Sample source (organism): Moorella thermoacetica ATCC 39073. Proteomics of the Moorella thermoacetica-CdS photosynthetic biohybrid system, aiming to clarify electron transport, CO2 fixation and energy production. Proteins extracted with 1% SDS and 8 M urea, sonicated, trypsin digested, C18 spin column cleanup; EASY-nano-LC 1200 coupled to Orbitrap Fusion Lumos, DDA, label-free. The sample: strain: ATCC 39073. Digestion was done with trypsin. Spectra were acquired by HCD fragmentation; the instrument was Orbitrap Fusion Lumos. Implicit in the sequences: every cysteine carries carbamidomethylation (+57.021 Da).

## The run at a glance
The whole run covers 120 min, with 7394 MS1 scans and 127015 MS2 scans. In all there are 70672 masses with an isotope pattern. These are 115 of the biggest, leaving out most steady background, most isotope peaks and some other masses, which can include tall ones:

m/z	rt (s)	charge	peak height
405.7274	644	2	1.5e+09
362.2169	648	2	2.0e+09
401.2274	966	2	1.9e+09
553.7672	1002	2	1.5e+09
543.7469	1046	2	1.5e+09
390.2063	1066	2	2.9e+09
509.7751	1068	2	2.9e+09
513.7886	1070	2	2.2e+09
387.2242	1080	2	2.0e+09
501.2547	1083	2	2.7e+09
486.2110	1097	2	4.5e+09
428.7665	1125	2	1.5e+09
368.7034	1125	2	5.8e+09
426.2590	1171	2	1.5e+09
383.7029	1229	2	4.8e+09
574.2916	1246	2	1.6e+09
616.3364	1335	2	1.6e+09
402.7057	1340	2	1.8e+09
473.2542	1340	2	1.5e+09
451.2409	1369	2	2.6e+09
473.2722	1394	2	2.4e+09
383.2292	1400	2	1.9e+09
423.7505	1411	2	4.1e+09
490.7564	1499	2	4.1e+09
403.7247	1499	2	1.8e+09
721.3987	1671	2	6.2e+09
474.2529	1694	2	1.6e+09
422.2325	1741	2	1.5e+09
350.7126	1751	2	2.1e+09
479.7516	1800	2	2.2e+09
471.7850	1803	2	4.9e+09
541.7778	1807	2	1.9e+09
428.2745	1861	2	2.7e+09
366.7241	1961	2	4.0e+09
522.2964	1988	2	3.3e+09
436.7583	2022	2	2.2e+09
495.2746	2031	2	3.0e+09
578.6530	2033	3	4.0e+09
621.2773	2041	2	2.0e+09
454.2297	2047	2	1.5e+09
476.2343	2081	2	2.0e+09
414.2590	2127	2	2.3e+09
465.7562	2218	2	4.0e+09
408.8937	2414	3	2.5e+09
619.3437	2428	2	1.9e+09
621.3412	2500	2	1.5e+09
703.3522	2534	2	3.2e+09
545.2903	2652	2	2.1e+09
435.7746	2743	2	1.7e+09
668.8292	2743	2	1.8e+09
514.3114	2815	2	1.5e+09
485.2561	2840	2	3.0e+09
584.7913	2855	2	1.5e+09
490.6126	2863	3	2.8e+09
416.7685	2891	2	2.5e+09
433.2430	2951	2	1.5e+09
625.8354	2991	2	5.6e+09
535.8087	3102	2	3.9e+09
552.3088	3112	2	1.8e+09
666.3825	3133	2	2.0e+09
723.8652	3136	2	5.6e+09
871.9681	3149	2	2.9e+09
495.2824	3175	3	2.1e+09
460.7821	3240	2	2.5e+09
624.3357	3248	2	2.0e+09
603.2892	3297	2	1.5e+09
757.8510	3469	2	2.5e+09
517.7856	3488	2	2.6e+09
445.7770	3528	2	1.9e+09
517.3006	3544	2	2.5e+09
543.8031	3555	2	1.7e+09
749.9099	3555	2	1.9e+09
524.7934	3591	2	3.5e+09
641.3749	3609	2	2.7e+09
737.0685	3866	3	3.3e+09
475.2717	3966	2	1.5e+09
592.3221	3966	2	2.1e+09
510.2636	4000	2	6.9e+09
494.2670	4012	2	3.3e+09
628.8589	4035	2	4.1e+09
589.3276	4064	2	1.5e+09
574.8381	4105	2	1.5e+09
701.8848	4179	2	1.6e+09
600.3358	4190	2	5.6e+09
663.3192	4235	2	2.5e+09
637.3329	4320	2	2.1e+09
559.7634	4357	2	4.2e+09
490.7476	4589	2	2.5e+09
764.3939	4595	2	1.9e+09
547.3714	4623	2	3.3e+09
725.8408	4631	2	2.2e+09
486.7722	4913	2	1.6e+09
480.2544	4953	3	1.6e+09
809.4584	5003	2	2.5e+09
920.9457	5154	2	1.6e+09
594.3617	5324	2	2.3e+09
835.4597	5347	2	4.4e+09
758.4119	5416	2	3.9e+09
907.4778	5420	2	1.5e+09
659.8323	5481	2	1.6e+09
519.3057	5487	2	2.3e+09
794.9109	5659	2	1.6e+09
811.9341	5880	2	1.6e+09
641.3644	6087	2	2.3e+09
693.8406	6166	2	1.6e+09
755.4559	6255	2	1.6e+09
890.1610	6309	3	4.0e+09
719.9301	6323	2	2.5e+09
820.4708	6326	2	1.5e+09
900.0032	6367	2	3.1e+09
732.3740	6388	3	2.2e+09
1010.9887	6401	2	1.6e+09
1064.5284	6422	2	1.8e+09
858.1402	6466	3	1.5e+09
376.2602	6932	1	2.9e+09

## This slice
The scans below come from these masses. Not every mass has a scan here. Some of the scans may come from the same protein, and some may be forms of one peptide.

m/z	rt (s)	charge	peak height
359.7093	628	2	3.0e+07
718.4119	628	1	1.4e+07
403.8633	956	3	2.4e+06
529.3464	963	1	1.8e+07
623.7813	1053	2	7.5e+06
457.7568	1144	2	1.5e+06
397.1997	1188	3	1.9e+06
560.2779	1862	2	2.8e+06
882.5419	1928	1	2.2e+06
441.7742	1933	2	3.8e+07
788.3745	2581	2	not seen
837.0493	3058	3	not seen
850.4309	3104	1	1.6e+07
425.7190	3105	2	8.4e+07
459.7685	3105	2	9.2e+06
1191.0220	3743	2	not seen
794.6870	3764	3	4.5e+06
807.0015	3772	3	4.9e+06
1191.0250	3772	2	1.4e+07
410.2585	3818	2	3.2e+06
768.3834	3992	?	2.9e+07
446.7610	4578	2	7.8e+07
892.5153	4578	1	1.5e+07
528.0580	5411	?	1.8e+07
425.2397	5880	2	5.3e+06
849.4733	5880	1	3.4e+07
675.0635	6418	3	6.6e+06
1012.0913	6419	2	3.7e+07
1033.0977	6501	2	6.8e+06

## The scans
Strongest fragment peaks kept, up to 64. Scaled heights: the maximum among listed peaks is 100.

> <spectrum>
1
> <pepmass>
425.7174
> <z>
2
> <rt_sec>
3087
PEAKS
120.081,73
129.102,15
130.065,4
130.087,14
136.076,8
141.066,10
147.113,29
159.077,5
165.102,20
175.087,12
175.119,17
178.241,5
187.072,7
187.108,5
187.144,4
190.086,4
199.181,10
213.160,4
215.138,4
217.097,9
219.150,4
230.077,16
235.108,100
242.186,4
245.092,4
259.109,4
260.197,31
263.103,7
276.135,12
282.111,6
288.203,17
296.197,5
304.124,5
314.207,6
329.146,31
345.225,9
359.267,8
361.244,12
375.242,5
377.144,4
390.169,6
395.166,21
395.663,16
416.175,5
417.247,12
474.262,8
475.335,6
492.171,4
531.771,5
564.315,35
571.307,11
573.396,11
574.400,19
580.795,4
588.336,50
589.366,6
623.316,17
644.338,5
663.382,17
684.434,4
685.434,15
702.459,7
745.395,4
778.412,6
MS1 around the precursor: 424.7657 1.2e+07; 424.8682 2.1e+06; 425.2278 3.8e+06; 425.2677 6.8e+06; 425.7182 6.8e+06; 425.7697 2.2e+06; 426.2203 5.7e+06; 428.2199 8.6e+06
Leading candidate: DFNDVLK (firm, 99%)
Protein: Homoserine dehydrogenase (Moth_1307, Q2RIW9)
Fragment annotation:
  120.081 immonium F
  129.102 y1-H2O+
  130.087 y1-NH3+
  147.113 y1+
  235.108 a2+
  242.186 y2-H2O+
  245.092 b2-H2O+
  260.197 y2+
  263.103 b2+
  329.146 NDV internal
  359.267 y3+
  377.144 b3+
  492.171 b4+
  571.307 y5-NH3+
  588.336 y5+

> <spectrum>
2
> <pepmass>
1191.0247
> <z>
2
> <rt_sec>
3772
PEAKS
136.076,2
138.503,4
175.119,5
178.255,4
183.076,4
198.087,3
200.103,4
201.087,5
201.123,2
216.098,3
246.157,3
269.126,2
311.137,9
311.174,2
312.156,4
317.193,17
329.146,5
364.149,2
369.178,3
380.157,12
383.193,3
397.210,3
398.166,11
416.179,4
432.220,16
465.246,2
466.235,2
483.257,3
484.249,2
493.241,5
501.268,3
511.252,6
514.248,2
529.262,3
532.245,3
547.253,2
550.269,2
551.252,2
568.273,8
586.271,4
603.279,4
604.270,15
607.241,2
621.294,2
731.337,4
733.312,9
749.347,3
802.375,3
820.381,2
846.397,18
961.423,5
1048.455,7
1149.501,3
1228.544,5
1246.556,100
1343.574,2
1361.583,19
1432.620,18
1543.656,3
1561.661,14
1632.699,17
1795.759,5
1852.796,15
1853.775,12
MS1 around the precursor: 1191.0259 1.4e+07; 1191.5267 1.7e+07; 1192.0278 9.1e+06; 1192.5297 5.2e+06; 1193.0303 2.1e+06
Leading candidate: EAQSLGYAEADPTSDIEGDDAAR (firm, 99%)
Protein: Homoserine dehydrogenase (Moth_1307, Q2RIW9)
Fragment annotation:
  136.076 immonium Y
  175.119 y1+
  183.076 b2-H2O+
  198.087 QS-H2O internal
  200.103 AQ internal
  201.087 b2+
  201.123 SL internal
  216.098 QS internal
  246.157 y2+
  311.137 b3-H2O+
  317.193 y3+
  329.146 b3+
  364.149 YAE internal
  398.166 b4-H2O+
  416.179 b4+
  432.220 y4+
  501.268 a5+
  511.252 b5-H2O+
  514.248 PTSDI internal
  529.262 b5+
  547.253 y5+
  568.273 b6-H2O+
  604.270 y6+
  731.337 b7-H2O+
  733.312 y7+
  749.347 b7+
  802.375 b8-H2O+
  820.381 b8+
  846.397 y8+
  961.423 y9+
  1048.455 y10+
  1149.501 y11+
  1228.544 y12-H2O+
  1246.556 y12+
  1343.574 y13-H2O+
  1361.583 y13+
  1432.620 y14+
  1543.656 y15-H2O+
  1561.661 y15+
  1632.699 y16+
  1795.759 y17+
  1852.796 y18+

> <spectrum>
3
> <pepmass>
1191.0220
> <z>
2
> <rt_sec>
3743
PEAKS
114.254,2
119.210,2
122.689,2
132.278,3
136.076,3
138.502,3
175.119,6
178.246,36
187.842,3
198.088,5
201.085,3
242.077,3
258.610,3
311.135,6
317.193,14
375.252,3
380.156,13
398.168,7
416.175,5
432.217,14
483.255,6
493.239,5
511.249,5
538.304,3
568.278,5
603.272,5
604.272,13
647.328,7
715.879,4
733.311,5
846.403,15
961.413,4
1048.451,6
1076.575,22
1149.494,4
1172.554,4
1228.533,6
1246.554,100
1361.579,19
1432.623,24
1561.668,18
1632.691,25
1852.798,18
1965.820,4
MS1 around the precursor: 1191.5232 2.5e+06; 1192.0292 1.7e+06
Same precursor as scan 2 and at about the same time. The peaks in common include scan 2's y10+, y11+, y12+, y13+, y14+, y15+, y16+ and y18+.
Leading candidate: EAQSLGYAEADPTSDIEGDDAAR (firm, 99%)
Protein: Homoserine dehydrogenase (Moth_1307, Q2RIW9)
Fragment annotation:
  136.076 immonium Y
  175.119 y1+
  201.085 b2+
  311.135 b3-H2O+
  317.193 y3+
  398.168 b4-H2O+
  416.175 b4+
  432.217 y4+
  511.249 b5-H2O+
  568.278 b6-H2O+
  604.272 y6+
  733.311 y7+
  846.403 y8+
  961.413 y9+
  1048.451 y10+
  1149.494 y11+
  1228.533 y12-H2O+
  1246.554 y12+
  1361.579 y13+
  1432.623 y14+
  1561.668 y15+
  1632.691 y16+
  1852.798 y18+

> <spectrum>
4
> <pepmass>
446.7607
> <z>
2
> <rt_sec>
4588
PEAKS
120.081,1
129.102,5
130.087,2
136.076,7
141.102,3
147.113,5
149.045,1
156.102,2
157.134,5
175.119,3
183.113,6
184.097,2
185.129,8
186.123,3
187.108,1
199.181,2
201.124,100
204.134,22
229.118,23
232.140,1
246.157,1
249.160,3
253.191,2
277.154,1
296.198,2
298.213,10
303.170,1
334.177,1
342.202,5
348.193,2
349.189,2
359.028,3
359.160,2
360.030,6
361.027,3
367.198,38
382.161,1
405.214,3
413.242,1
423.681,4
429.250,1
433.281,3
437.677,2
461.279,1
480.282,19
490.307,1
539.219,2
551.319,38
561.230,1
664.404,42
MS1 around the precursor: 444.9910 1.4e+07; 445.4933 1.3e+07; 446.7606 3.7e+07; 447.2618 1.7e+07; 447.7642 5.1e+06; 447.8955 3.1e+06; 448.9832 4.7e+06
Leading candidate: DLLALYGK (firm, 99%)
Protein: Homoserine dehydrogenase (Moth_1307, Q2RIW9)
Fragment annotation:
  129.102 y1-H2O+
  130.087 y1-NH3+
  136.076 immonium Y
  147.113 y1+
  157.134 LA-CO internal
  185.129 LA internal
  186.123 y2-H2O+
  187.108 y2-NH3+
  201.124 a2+
  204.134 y2+
  229.118 b2+
  249.160 LY-CO internal
  277.154 LY internal
  298.213 LLA internal
  334.177 LYG internal
  342.202 b3+
  348.193 ALY internal
  349.189 y3-H2O+
  367.198 y3+
  405.214 ALYG internal
  413.242 b4+
  461.279 LALY internal
  480.282 y4+
  551.319 y5+
  664.404 y6+

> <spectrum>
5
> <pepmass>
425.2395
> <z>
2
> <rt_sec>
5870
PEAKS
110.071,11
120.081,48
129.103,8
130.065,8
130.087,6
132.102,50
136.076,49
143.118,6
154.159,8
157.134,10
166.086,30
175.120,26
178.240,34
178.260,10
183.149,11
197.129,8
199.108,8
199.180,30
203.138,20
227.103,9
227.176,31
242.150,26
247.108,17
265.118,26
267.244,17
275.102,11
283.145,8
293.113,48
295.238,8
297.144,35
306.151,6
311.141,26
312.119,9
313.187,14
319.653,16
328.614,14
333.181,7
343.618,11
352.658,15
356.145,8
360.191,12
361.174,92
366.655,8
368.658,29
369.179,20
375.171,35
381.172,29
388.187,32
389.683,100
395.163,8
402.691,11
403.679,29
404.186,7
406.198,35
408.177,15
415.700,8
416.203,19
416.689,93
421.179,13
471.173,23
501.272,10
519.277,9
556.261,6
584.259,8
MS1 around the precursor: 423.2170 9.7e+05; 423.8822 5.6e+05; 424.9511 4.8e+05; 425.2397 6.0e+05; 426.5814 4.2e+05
Leading candidate: EYILQAL (good, 95%)
Protein: Homoserine dehydrogenase (Moth_1307, Q2RIW9)
Fragment annotation:
  132.102 y1+
  136.076 immonium Y
  203.138 y2+
  265.118 a2+
  275.102 b2-H2O+
  293.113 b2+
  313.187 y3-H2O+
  388.187 b3-H2O+
  406.198 b3+
  501.272 b4-H2O+
  519.277 b4+

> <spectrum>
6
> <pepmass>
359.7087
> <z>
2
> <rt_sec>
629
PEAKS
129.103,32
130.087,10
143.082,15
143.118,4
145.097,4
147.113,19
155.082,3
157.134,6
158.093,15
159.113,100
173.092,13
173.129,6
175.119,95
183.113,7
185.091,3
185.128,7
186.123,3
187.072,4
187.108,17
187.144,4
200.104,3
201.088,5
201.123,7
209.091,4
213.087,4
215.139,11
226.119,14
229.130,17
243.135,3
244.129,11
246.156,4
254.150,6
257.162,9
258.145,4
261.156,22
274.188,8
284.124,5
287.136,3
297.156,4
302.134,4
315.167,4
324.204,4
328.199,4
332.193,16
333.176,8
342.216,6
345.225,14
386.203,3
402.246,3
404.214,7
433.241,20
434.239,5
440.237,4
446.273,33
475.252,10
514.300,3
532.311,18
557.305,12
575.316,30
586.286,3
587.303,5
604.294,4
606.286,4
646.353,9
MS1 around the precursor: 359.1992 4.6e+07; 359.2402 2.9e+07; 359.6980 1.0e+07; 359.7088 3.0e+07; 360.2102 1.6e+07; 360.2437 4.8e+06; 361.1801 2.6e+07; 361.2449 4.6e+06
Leading candidate: SVVTANK (firm, 98%)
Protein: Homoserine dehydrogenase (Moth_1307, Q2RIW9)
Fragment annotation:
  129.103 y1-H2O+
  130.087 y1-NH3+
  147.113 y1+
  159.113 a2+
  187.108 b2+
  244.129 y2-NH3+
  258.145 y5-NH3++
  261.156 y2+
  287.136 TAN internal
  315.167 y3-NH3+
  332.193 y3+
  386.203 VTAN internal
  433.241 y4+
  514.300 y5-H2O+
  532.311 y5+

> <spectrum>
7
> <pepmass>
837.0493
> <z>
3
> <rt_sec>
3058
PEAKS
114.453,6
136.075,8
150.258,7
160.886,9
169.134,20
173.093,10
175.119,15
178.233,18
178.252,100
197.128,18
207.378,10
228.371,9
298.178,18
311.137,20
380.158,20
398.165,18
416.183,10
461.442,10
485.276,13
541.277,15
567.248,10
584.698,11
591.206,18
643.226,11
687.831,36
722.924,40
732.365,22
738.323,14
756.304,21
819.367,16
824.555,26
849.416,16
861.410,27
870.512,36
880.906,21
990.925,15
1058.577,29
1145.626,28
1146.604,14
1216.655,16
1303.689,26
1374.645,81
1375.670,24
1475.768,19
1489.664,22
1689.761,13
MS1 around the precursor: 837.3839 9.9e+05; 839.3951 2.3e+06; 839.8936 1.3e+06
Against scan 2, this peptide measures about 128.09 Da heavier. Recurring here: that scan's b4+. Shifted by that mass: scan 2's y6+ to 732.365 (y7+ here), y7+ to 861.410 (y8+ here), y12+ to 1374.645 (y13+ here), y13+ to 1489.664 (y14+ here), y15+ to 1689.761 (y16+ here).
Leading candidate: EAQSLGYAEADPTSDIEGDDAARK (good, 90%)
Protein: Homoserine dehydrogenase (Moth_1307, Q2RIW9)
Fragment annotation:
  136.075 immonium Y
  173.093 a2+
  311.137 b3-H2O+
  398.165 b4-H2O+
  416.183 b4+
  687.831 y13++
  732.365 y7+
  861.410 y8+
  880.906 y17++
  990.925 y19++
  1374.645 y13+
  1489.664 y14+
  1689.761 y16+

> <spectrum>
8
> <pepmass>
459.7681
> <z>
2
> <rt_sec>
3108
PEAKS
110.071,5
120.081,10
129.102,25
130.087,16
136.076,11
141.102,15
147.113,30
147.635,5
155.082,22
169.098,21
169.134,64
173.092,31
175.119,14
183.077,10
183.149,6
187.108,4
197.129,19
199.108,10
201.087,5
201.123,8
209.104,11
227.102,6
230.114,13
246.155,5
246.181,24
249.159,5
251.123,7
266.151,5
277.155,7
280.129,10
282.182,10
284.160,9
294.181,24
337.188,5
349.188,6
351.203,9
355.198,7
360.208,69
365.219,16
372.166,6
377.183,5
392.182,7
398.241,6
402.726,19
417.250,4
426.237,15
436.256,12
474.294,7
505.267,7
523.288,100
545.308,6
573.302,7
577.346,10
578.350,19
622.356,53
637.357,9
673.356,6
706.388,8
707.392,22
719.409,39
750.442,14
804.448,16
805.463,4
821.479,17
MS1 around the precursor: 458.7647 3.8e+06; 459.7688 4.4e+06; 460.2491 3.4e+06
Leading candidate: PALYLDVK (firm, 99%)
Protein: Copper amine oxidase-like protein (Moth_0694, Q2RKM6)
Fragment annotation:
  129.102 y1-H2O+
  130.087 y1-NH3+
  136.076 immonium Y
  141.102 a2+
  147.113 y1+
  169.098 b2+
  246.181 y2+
  282.182 b3+
  392.182 YLD internal
  402.726 y7-NH3++
  474.294 y4+
  505.267 LYLD internal
  637.357 y5+
  673.356 b6+
  750.442 y6+
  804.448 y7-NH3+
  821.479 y7+

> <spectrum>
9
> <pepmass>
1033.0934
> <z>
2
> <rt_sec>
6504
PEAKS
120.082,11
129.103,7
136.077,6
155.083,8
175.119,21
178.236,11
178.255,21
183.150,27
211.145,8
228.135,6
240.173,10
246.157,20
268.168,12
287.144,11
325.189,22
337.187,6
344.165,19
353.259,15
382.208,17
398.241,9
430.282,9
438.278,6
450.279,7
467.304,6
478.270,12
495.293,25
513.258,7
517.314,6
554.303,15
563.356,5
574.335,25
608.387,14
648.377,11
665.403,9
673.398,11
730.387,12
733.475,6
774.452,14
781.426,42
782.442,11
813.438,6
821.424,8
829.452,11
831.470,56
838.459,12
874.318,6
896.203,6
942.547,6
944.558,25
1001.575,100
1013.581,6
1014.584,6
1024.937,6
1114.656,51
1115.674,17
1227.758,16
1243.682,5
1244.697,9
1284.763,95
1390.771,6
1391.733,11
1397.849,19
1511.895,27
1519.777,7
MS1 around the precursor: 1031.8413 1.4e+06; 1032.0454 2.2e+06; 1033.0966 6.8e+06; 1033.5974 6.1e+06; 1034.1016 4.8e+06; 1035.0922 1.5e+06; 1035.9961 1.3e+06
Leading candidate: (ac)-MLGPINLGLLGLGTVGSGVVR (firm, 99%)
Protein: Homoserine dehydrogenase (Moth_1307, Q2RIW9)
Fragment annotation:
  155.083 GP internal
  175.119 y1+
  183.150 PI-CO internal
  211.145 PI internal
  228.135 IN internal
  268.168 LGP internal
  287.144 b2+
  325.189 PIN internal
  344.165 b3+
  382.208 GPIN internal
  398.241 INLG internal
  430.282 y4+
  495.293 PINLG internal
  517.314 y5+
  554.303 b5+
  574.335 y6+
  673.398 y7+
  774.452 y8+
  781.426 b7+
  821.424 b8-NH3+
  831.470 y9+
  838.459 b8+
  944.558 y10+
  1001.575 y11+
  1114.656 y12+
  1227.758 y13+
  1284.763 y14+
  1397.849 y15+
  1511.895 y16+

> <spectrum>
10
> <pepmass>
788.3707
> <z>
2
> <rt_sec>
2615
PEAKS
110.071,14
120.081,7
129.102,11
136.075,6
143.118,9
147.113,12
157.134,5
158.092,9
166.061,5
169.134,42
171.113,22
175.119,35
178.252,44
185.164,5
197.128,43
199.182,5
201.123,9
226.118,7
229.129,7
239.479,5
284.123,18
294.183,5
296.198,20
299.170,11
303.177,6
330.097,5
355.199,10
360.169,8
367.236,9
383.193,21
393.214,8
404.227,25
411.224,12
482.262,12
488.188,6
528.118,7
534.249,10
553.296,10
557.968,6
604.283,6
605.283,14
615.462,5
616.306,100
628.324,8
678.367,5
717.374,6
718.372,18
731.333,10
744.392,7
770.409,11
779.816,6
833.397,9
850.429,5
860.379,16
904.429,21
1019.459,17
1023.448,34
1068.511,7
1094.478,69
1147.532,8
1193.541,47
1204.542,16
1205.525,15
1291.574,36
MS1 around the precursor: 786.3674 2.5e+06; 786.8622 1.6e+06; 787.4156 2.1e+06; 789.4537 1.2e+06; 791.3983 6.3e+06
Leading candidate: ADPVVAYEDPDTQR (firm, 99%)
Protein: Copper amine oxidase-like protein (Moth_0694, Q2RKM6)
Fragment annotation:
  136.075 immonium Y
  143.118 VA-CO internal
  158.092 y1-NH3+
  169.134 PV-CO internal
  171.113 VA internal
  175.119 y1+
  197.128 PV internal
  284.123 b3+
  296.198 PVV internal
  303.177 y2+
  355.199 a4+
  367.236 PVVA internal
  383.193 b4+
  404.227 y3+
  411.224 DPVV internal
  482.262 b5+
  553.296 b6+
  616.306 y5+
  731.333 y6+
  860.379 y7+
  1023.448 y8+
  1094.478 y9+
  1193.541 y10+

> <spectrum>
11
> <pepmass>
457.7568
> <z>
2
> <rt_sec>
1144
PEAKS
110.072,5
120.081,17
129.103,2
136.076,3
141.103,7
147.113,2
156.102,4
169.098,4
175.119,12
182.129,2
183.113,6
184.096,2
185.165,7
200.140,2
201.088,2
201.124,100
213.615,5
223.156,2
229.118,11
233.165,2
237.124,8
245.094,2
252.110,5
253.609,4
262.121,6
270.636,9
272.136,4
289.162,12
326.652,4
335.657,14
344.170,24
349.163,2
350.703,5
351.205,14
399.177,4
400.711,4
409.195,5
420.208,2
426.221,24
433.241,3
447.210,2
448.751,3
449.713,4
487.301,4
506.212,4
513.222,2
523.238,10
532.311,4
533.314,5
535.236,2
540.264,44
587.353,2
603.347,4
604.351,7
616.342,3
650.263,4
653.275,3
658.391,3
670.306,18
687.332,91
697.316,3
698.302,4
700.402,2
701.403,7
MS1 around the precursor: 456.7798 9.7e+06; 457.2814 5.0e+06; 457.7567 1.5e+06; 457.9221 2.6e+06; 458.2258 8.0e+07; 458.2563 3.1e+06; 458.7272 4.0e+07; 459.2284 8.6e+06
Leading candidate: NIAELQAR (tentative, 60%)
Protein: Inosine-5'-monophosphate dehydrogenase (guaB, Q2RJG7), if the peptide is right
Fragment annotation:
  175.119 y1+
  200.140 a2+
  448.751 precursor-H2O++
  487.301 y4+
  616.342 y5+

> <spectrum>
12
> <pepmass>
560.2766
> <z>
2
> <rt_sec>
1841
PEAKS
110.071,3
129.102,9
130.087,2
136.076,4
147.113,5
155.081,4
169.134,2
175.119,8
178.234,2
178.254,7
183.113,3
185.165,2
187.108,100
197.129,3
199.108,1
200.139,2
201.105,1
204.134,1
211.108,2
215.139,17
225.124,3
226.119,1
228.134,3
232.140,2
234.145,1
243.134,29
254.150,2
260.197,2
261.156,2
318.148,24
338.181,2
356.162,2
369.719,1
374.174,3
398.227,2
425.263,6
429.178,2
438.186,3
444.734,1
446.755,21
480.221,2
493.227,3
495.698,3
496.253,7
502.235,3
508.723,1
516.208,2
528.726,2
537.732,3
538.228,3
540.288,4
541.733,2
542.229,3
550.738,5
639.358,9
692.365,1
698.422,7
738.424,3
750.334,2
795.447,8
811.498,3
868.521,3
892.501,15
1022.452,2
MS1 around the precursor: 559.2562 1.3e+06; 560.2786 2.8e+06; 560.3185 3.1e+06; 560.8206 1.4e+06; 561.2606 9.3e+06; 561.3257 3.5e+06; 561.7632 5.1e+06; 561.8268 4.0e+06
Leading candidate: no peptide assigned

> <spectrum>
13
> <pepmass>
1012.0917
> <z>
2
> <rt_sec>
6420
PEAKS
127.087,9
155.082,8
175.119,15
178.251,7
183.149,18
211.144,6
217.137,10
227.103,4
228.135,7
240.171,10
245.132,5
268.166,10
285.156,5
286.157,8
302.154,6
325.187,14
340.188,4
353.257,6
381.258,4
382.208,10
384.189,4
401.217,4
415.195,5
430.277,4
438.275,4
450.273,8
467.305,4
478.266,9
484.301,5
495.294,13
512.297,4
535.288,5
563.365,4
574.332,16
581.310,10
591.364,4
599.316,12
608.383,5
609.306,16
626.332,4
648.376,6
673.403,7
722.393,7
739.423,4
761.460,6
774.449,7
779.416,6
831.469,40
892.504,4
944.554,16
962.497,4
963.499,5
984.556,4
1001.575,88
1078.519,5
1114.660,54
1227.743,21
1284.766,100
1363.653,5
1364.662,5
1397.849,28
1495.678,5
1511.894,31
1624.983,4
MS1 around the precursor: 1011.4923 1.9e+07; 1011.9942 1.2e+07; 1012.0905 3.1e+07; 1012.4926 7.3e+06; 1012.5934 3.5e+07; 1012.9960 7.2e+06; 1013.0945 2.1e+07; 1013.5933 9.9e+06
Compared with scan 9, this peptide measures about 42.00 Da lighter. Recurring here: scan 9's y9+, y10+, y11+, y12+, y13+, y14+, y15+ and y16+. Shifted by that mass: scan 9's b3+ to 302.154, b7+ to 739.423.
Leading candidate: MLGPINLGLLGLGTVGSGVVR (firm, 99%)
Protein: Homoserine dehydrogenase (Moth_1307, Q2RIW9)
Fragment annotation:
  127.087 GP-CO internal
  155.082 GP internal
  175.119 y1+
  183.149 PI-CO internal
  211.144 PI internal
  217.137 a2+
  228.135 IN internal
  245.132 b2+
  268.166 LGP internal
  285.156 NLG internal
  302.154 b3+
  325.187 PIN internal
  382.208 GPIN internal
  430.277 y4+
  438.275 PINL internal
  495.294 PINLG internal
  574.332 y6+
  609.306 b6-NH3+
  626.332 b6+
  673.403 y7+
  722.393 b7-NH3+
  739.423 b7+
  774.449 y8+
  779.416 b8-NH3+
  831.469 y9+
  892.504 b9-NH3+
  944.554 y10+
  984.556 y11-NH3+
  1001.575 y11+
  1114.660 y12+
  1227.743 y13+
  1284.766 y14+
  1397.849 y15+
  1511.894 y16+
  1624.983 y17+
Looks chimeric with: VWELMDAVDSYIPTPER, 2+, precursor 1010.99. Ions: b2+ 286.157, y3+ 401.217, b3+ 415.195, y5+ 599.316, y8+ 962.497

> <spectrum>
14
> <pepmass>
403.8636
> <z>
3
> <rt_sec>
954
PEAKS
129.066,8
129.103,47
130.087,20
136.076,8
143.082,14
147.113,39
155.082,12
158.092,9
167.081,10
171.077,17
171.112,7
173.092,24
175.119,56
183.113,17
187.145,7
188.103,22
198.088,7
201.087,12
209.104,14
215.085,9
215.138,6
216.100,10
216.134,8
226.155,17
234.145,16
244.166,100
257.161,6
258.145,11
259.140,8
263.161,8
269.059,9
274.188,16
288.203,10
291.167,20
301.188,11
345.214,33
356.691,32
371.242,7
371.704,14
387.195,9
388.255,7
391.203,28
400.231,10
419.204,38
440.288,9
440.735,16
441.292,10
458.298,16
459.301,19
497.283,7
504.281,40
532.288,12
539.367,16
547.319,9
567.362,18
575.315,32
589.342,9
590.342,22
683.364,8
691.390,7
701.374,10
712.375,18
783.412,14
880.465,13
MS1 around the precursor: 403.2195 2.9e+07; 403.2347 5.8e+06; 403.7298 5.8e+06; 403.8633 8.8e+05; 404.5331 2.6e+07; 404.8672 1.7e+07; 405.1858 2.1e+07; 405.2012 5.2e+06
Leading candidate: SHWSTGGPGPAR (tentative, 45%); alternatively EYRPCTEVR (speculative, 5%)
Protein: Transcriptional regulator, PadR family (Moth_2210, Q2RGE0), if the peptide is right
Fragment annotation, taking the likeliest candidate:
  158.092 y1-NH3+
  175.119 y1+
  356.691 y8++
  391.203 y9-H2O++
  400.231 y4+
  497.283 y5+
  712.375 y8+

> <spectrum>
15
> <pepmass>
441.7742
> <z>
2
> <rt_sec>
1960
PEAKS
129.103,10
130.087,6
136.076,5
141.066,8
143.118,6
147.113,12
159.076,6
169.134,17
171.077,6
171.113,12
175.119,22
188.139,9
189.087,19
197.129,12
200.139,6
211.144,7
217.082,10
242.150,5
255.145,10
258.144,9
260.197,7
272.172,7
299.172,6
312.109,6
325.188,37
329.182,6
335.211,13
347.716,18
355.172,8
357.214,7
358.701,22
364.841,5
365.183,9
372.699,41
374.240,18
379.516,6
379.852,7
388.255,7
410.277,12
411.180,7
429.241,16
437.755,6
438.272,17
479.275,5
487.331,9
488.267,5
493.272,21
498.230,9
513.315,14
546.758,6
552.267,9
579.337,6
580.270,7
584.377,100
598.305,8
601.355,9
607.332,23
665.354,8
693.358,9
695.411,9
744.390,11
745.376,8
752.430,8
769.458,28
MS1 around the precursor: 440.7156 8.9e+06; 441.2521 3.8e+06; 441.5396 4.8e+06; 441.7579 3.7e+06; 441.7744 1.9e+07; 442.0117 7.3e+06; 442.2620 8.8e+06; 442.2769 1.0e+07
Leading candidate: LGQPLNIK (firm, 99%)
Protein: Homoserine dehydrogenase (Moth_1307, Q2RIW9)
Fragment annotation:
  129.103 y1-H2O+
  130.087 y1-NH3+
  143.118 a2+
  147.113 y1+
  171.113 b2+
  260.197 y2+
  299.172 b3+
  325.188 PLN internal
  357.214 y3-NH3+
  374.240 y3+
  438.272 PLNI internal
  584.377 y5+
  695.411 y6-NH3+
  752.430 y7-NH3+
  769.458 y7+

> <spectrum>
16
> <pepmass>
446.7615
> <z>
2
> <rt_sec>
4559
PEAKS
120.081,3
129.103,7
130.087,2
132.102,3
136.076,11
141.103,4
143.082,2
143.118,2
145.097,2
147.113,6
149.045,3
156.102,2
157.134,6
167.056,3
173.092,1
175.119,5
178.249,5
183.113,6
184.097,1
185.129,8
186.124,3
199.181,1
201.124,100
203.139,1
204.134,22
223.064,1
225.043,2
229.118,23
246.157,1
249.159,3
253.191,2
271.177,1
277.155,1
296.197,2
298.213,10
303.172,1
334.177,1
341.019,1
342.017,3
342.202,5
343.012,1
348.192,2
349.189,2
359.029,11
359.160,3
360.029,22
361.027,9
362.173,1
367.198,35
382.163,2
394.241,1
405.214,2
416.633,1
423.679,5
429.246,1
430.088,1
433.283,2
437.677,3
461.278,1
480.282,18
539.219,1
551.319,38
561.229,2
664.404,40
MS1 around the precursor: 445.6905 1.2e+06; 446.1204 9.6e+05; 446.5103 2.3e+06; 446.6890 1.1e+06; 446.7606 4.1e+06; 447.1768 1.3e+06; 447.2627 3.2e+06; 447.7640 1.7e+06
The same precursor as scan 4 and at about the same time. The peaks in common include that scan's b2+, b3+, y1+, y2+, y3+, y4+, y5+ and y6+.
Leading candidate: DLLALYGK (firm, 99%)
Protein: Homoserine dehydrogenase (Moth_1307, Q2RIW9)
Fragment annotation:
  129.103 y1-H2O+
  130.087 y1-NH3+
  136.076 immonium Y
  147.113 y1+
  157.134 LA-CO internal
  185.129 LA internal
  186.124 y2-H2O+
  201.124 a2+
  204.134 y2+
  229.118 b2+
  249.159 LY-CO internal
  277.155 LY internal
  298.213 LLA internal
  334.177 LYG internal
  342.202 b3+
  348.192 ALY internal
  349.189 y3-H2O+
  367.198 y3+
  405.214 ALYG internal
  461.278 LALY internal
  480.282 y4+
  551.319 y5+
  664.404 y6+

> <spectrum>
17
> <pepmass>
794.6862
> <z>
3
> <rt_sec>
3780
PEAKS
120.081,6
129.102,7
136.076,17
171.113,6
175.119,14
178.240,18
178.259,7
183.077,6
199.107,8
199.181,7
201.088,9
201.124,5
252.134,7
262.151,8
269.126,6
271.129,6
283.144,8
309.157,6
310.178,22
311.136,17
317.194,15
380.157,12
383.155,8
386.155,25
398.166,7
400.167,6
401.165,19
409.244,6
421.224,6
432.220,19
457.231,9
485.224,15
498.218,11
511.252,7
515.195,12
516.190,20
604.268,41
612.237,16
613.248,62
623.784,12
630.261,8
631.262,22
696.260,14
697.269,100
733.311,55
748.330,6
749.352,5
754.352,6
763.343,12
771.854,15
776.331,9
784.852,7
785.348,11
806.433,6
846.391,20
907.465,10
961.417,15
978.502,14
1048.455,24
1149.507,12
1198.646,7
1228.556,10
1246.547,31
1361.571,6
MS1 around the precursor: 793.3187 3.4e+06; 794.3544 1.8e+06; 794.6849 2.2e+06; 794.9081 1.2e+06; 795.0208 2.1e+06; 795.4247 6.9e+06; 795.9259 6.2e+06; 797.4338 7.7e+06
Leading candidate: EAQSLGYAEADPTSDIEGDDAAR with an M+1 precursor (firm, 99%)
Protein: Homoserine dehydrogenase (Moth_1307, Q2RIW9)
Fragment annotation:
  136.076 immonium Y
  175.119 y1+
  183.077 b2-H2O+
  201.088 b2+
  311.136 b3-H2O+
  317.194 y3+
  398.166 b4-H2O+
  401.165 DPTS internal
  432.220 y4+
  511.252 b5-H2O+
  604.268 y6+
  623.784 y12++
  733.311 y7+
  749.352 b7+
  846.391 y8+
  961.417 y9+
  1048.455 y10+
  1149.507 y11+
  1228.556 y12-H2O+
  1246.547 y12+
  1361.571 y13+

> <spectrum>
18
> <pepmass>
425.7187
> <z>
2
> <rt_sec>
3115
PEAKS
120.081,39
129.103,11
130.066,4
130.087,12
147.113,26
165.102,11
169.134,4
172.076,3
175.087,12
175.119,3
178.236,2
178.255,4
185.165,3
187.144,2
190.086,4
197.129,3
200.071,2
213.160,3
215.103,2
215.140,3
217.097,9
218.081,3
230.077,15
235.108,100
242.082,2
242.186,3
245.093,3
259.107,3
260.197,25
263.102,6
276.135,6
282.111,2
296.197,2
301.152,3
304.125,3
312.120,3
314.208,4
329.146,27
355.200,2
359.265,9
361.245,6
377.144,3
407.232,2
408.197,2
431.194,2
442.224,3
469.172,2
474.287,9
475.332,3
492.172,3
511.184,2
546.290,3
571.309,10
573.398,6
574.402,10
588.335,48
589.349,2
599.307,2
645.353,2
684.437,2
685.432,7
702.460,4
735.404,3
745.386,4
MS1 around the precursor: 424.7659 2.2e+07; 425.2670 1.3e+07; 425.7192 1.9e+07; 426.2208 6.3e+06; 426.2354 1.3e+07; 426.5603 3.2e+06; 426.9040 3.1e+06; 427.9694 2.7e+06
Same precursor as scan 1 and at about the same time. The peaks in common include that scan's b2+, b3+, b4+, y1+, y2+, y3+ and y5+.
Leading candidate: DFNDVLK (firm, 99%)
Protein: Homoserine dehydrogenase (Moth_1307, Q2RIW9)
Fragment annotation:
  120.081 immonium F
  129.103 y1-H2O+
  130.087 y1-NH3+
  147.113 y1+
  185.165 VL-CO internal
  213.160 VL internal
  215.103 DV internal
  230.077 ND internal
  235.108 a2+
  242.186 y2-H2O+
  245.093 b2-H2O+
  260.197 y2+
  263.102 b2+
  329.146 NDV internal
  359.265 y3+
  377.144 b3+
  474.287 y4+
  492.172 b4+
  571.309 y5-NH3+
  588.335 y5+
  735.404 y6+

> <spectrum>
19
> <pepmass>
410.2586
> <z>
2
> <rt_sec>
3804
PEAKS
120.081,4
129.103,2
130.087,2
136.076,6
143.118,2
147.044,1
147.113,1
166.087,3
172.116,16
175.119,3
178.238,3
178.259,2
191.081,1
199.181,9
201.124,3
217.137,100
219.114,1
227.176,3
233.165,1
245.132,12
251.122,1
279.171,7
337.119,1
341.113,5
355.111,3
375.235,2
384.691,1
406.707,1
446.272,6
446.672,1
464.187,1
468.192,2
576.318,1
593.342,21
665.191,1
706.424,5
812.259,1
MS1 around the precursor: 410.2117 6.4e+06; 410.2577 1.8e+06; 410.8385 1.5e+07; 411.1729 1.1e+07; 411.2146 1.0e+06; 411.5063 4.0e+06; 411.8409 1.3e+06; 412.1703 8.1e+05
Leading candidate: ILFALSR (firm, 99%)
Protein: Amino acid/polyamine/organocation transporter, APC superfamily (Moth_1920, Q2RH69)
Fragment annotation:
  120.081 immonium F
  175.119 y1+
  199.181 a2+
  227.176 b2+
  375.235 y3+
  446.272 y4+
  576.318 y5-NH3+
  593.342 y5+
  706.424 y6+

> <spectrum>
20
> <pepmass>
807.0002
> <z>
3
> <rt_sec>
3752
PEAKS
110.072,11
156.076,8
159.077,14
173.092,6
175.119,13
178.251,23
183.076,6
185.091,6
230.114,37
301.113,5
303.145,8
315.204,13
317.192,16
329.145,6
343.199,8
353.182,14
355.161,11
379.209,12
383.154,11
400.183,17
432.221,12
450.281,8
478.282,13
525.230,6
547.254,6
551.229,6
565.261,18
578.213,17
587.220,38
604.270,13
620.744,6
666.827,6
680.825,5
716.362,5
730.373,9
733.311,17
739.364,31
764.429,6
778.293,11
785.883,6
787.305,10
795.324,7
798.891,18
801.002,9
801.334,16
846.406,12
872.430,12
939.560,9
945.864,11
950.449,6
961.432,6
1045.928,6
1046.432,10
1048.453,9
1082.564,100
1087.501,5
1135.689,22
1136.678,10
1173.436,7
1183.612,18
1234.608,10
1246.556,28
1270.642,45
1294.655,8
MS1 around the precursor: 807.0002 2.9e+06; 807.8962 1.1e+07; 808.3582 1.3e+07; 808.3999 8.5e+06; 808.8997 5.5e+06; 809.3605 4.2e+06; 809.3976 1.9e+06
Relative to scan 2, this peptide measures about 37.94 Da heavier. Shared peaks include scan 2's y4+, y5+, y6+, y7+, y8+, y9+, y10+ and y12+.
Leading candidate: EAQSLGYAEADPTSDIEGDDAAR plus a calcium ion in place of two protons (+37.947 Da), site not determined (good, 90%)
Protein: Homoserine dehydrogenase (Moth_1307, Q2RIW9)
Fragment annotation:
  173.092 a2+
  175.119 y1+
  183.076 b2-H2O+
  317.192 y3+
  329.145 b3+
  432.221 y4+
  547.254 y5+
  604.270 y6+
  733.311 y7+
  801.002 precursor-H2O+++
  801.334 precursor-NH3+++
  846.406 y8+
  945.864 y18++
  961.432 y9+
  1045.928 y20++
  1046.432 y20++ isotope
  1048.453 y10+
  1173.436 b11+
  1246.556 y12+

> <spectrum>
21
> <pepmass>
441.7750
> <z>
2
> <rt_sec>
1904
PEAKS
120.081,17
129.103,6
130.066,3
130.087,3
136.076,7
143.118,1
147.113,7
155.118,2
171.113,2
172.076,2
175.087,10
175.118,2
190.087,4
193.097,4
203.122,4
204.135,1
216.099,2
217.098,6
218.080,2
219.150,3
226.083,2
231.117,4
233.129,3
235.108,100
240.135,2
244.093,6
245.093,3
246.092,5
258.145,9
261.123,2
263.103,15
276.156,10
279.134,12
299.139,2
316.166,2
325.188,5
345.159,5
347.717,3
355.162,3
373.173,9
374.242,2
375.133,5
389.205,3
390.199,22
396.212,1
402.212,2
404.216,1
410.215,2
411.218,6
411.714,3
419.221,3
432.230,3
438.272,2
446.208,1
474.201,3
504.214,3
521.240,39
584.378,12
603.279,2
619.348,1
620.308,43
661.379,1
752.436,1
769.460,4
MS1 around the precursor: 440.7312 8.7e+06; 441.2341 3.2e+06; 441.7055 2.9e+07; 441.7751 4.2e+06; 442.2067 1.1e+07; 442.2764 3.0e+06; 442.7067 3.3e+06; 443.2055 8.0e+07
The same precursor as scan 15. The peaks in common include scan 15's b2+, y1+, y3+, y5+ and y7+.
Leading candidate: LGQPLNIK (good, 90%)
Protein: Homoserine dehydrogenase (Moth_1307, Q2RIW9)
Fragment annotation:
  129.103 y1-H2O+
  130.087 y1-NH3+
  143.118 a2+
  147.113 y1+
  171.113 b2+
  374.242 y3+
  584.378 y5+
  752.436 y7-NH3+
  769.460 y7+

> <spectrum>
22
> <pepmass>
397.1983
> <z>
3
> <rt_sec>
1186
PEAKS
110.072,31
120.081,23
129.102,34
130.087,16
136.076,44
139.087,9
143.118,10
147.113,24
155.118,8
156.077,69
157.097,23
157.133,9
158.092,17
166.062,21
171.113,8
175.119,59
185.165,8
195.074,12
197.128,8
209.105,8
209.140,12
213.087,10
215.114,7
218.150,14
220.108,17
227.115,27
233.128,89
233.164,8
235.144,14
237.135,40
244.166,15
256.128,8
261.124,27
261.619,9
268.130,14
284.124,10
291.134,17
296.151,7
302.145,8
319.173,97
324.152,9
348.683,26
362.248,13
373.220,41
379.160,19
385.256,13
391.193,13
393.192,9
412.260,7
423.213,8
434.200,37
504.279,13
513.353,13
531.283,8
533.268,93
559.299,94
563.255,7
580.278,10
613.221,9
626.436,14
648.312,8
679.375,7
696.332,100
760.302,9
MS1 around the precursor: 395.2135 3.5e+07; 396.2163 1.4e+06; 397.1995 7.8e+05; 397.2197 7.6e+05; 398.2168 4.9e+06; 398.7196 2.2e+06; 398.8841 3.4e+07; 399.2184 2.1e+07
Leading candidate: LFSGHDTDVAK (tentative, 45%)
Protein: Transcriptional regulator, PadR family (Moth_2210, Q2RGE0), if the peptide is right
Fragment annotation:
  110.072 immonium H
  120.081 immonium F
  129.102 y1-H2O+
  130.087 y1-NH3+
  147.113 y1+
  218.150 y2+
  233.164 a2+
  391.193 precursor-H2O+++
  393.192 y7++
  648.312 y6+

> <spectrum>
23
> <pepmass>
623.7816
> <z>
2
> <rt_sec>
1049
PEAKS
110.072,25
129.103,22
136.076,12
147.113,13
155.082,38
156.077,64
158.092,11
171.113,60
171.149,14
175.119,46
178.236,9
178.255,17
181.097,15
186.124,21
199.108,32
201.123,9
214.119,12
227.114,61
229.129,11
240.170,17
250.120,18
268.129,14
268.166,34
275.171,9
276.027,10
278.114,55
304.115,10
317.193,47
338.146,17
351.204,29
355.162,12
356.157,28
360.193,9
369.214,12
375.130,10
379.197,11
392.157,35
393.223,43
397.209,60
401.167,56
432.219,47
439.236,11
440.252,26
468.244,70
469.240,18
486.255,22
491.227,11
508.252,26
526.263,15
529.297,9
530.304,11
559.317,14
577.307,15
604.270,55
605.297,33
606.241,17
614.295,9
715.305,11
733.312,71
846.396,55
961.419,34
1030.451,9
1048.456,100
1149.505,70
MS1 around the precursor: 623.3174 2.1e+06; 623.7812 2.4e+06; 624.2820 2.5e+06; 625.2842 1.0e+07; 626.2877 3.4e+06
Compared with scan 3, this peptide measures about 1134.48 Da lighter. The peaks in common include that scan's y3+, y4+, y6+, y7+, y8+, y9+, y10+ and y11+.
Leading candidate: PTSDIEGDDAAR (firm, 99%)
Protein: Homoserine dehydrogenase (Moth_1307, Q2RIW9)
Fragment annotation:
  158.092 y1-NH3+
  171.113 a2+
  175.119 y1+
  181.097 b2-H2O+
  199.108 b2+
  229.129 y2-NH3+
  268.129 b3-H2O+
  304.115 TSD internal
  317.193 y3+
  401.167 b4+
  432.219 y4+
  604.270 y6+
  715.305 y7-H2O+
  733.312 y7+
  846.396 y8+
  961.419 y9+
  1030.451 y10-H2O+
  1048.456 y10+
  1149.505 y11+

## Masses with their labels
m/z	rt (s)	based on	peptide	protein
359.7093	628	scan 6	SVVTANK	Homoserine dehydrogenase (Q2RIW9)
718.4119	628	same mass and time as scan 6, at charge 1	SVVTANK	Homoserine dehydrogenase (Q2RIW9)
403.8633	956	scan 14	SHWSTGGPGPAR (only a guess)	Transcriptional regulator, PadR family (Q2RGE0), if the peptide is right
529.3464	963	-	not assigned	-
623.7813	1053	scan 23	PTSDIEGDDAAR	Homoserine dehydrogenase (Q2RIW9)
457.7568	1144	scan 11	NIAELQAR (uncertain)	guaB, if the peptide is right
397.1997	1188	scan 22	LFSGHDTDVAK (only a guess)	Transcriptional regulator, PadR family (Q2RGE0), if the peptide is right
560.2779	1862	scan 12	not assigned	-
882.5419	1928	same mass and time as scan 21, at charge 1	LGQPLNIK	Homoserine dehydrogenase (Q2RIW9)
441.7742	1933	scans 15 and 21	LGQPLNIK	Homoserine dehydrogenase (Q2RIW9)
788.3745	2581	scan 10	ADPVVAYEDPDTQR	Copper amine oxidase-like protein (Q2RKM6)
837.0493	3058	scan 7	EAQSLGYAEADPTSDIEGDDAARK	Homoserine dehydrogenase (Q2RIW9)
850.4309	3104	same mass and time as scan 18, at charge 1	DFNDVLK	Homoserine dehydrogenase (Q2RIW9)
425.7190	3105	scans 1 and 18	DFNDVLK	Homoserine dehydrogenase (Q2RIW9)
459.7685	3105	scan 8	PALYLDVK	Copper amine oxidase-like protein (Q2RKM6)
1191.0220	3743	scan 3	EAQSLGYAEADPTSDIEGDDAAR	Homoserine dehydrogenase (Q2RIW9)
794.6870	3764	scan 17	EAQSLGYAEADPTSDIEGDDAAR with an M+1 precursor	Homoserine dehydrogenase (Q2RIW9)
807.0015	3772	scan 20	EAQSLGYAEADPTSDIEGDDAAR and a calcium ion in place of two protons (+37.947 Da), position not fixed by the fragments	Homoserine dehydrogenase (Q2RIW9)
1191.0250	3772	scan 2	EAQSLGYAEADPTSDIEGDDAAR	Homoserine dehydrogenase (Q2RIW9)
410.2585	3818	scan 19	ILFALSR	Amino acid/polyamine/organocation transporter, APC superfamily (Q2RH69)
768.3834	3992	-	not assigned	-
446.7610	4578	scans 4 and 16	DLLALYGK	Homoserine dehydrogenase (Q2RIW9)
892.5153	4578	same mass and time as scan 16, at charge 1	DLLALYGK	Homoserine dehydrogenase (Q2RIW9)
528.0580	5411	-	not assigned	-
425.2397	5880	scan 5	EYILQAL	Homoserine dehydrogenase (Q2RIW9)
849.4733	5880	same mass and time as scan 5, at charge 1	EYILQAL	Homoserine dehydrogenase (Q2RIW9)
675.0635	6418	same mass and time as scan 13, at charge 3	MLGPINLGLLGLGTVGSGVVR	Homoserine dehydrogenase (Q2RIW9)
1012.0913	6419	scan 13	MLGPINLGLLGLGTVGSGVVR	Homoserine dehydrogenase (Q2RIW9)
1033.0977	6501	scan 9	(ac)-MLGPINLGLLGLGTVGSGVVR	Homoserine dehydrogenase (Q2RIW9)

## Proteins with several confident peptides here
- Scans 1, 2, 3, 4, 5, 6, 7, 9, 13, 15, 16, 17, 18, 20, 21 and 23: 9 peptides of Homoserine dehydrogenase (Moth_1307, Q2RIW9). These scans cover residues 1-21, 34-41, 89-95, 100-114 and 176-206 of its 432 residues.
- Scans 8 and 10: 2 peptides of Copper amine oxidase-like protein (Moth_0694, Q2RKM6). These scans cover residues 45-58 and 91-98 of its 305 residues.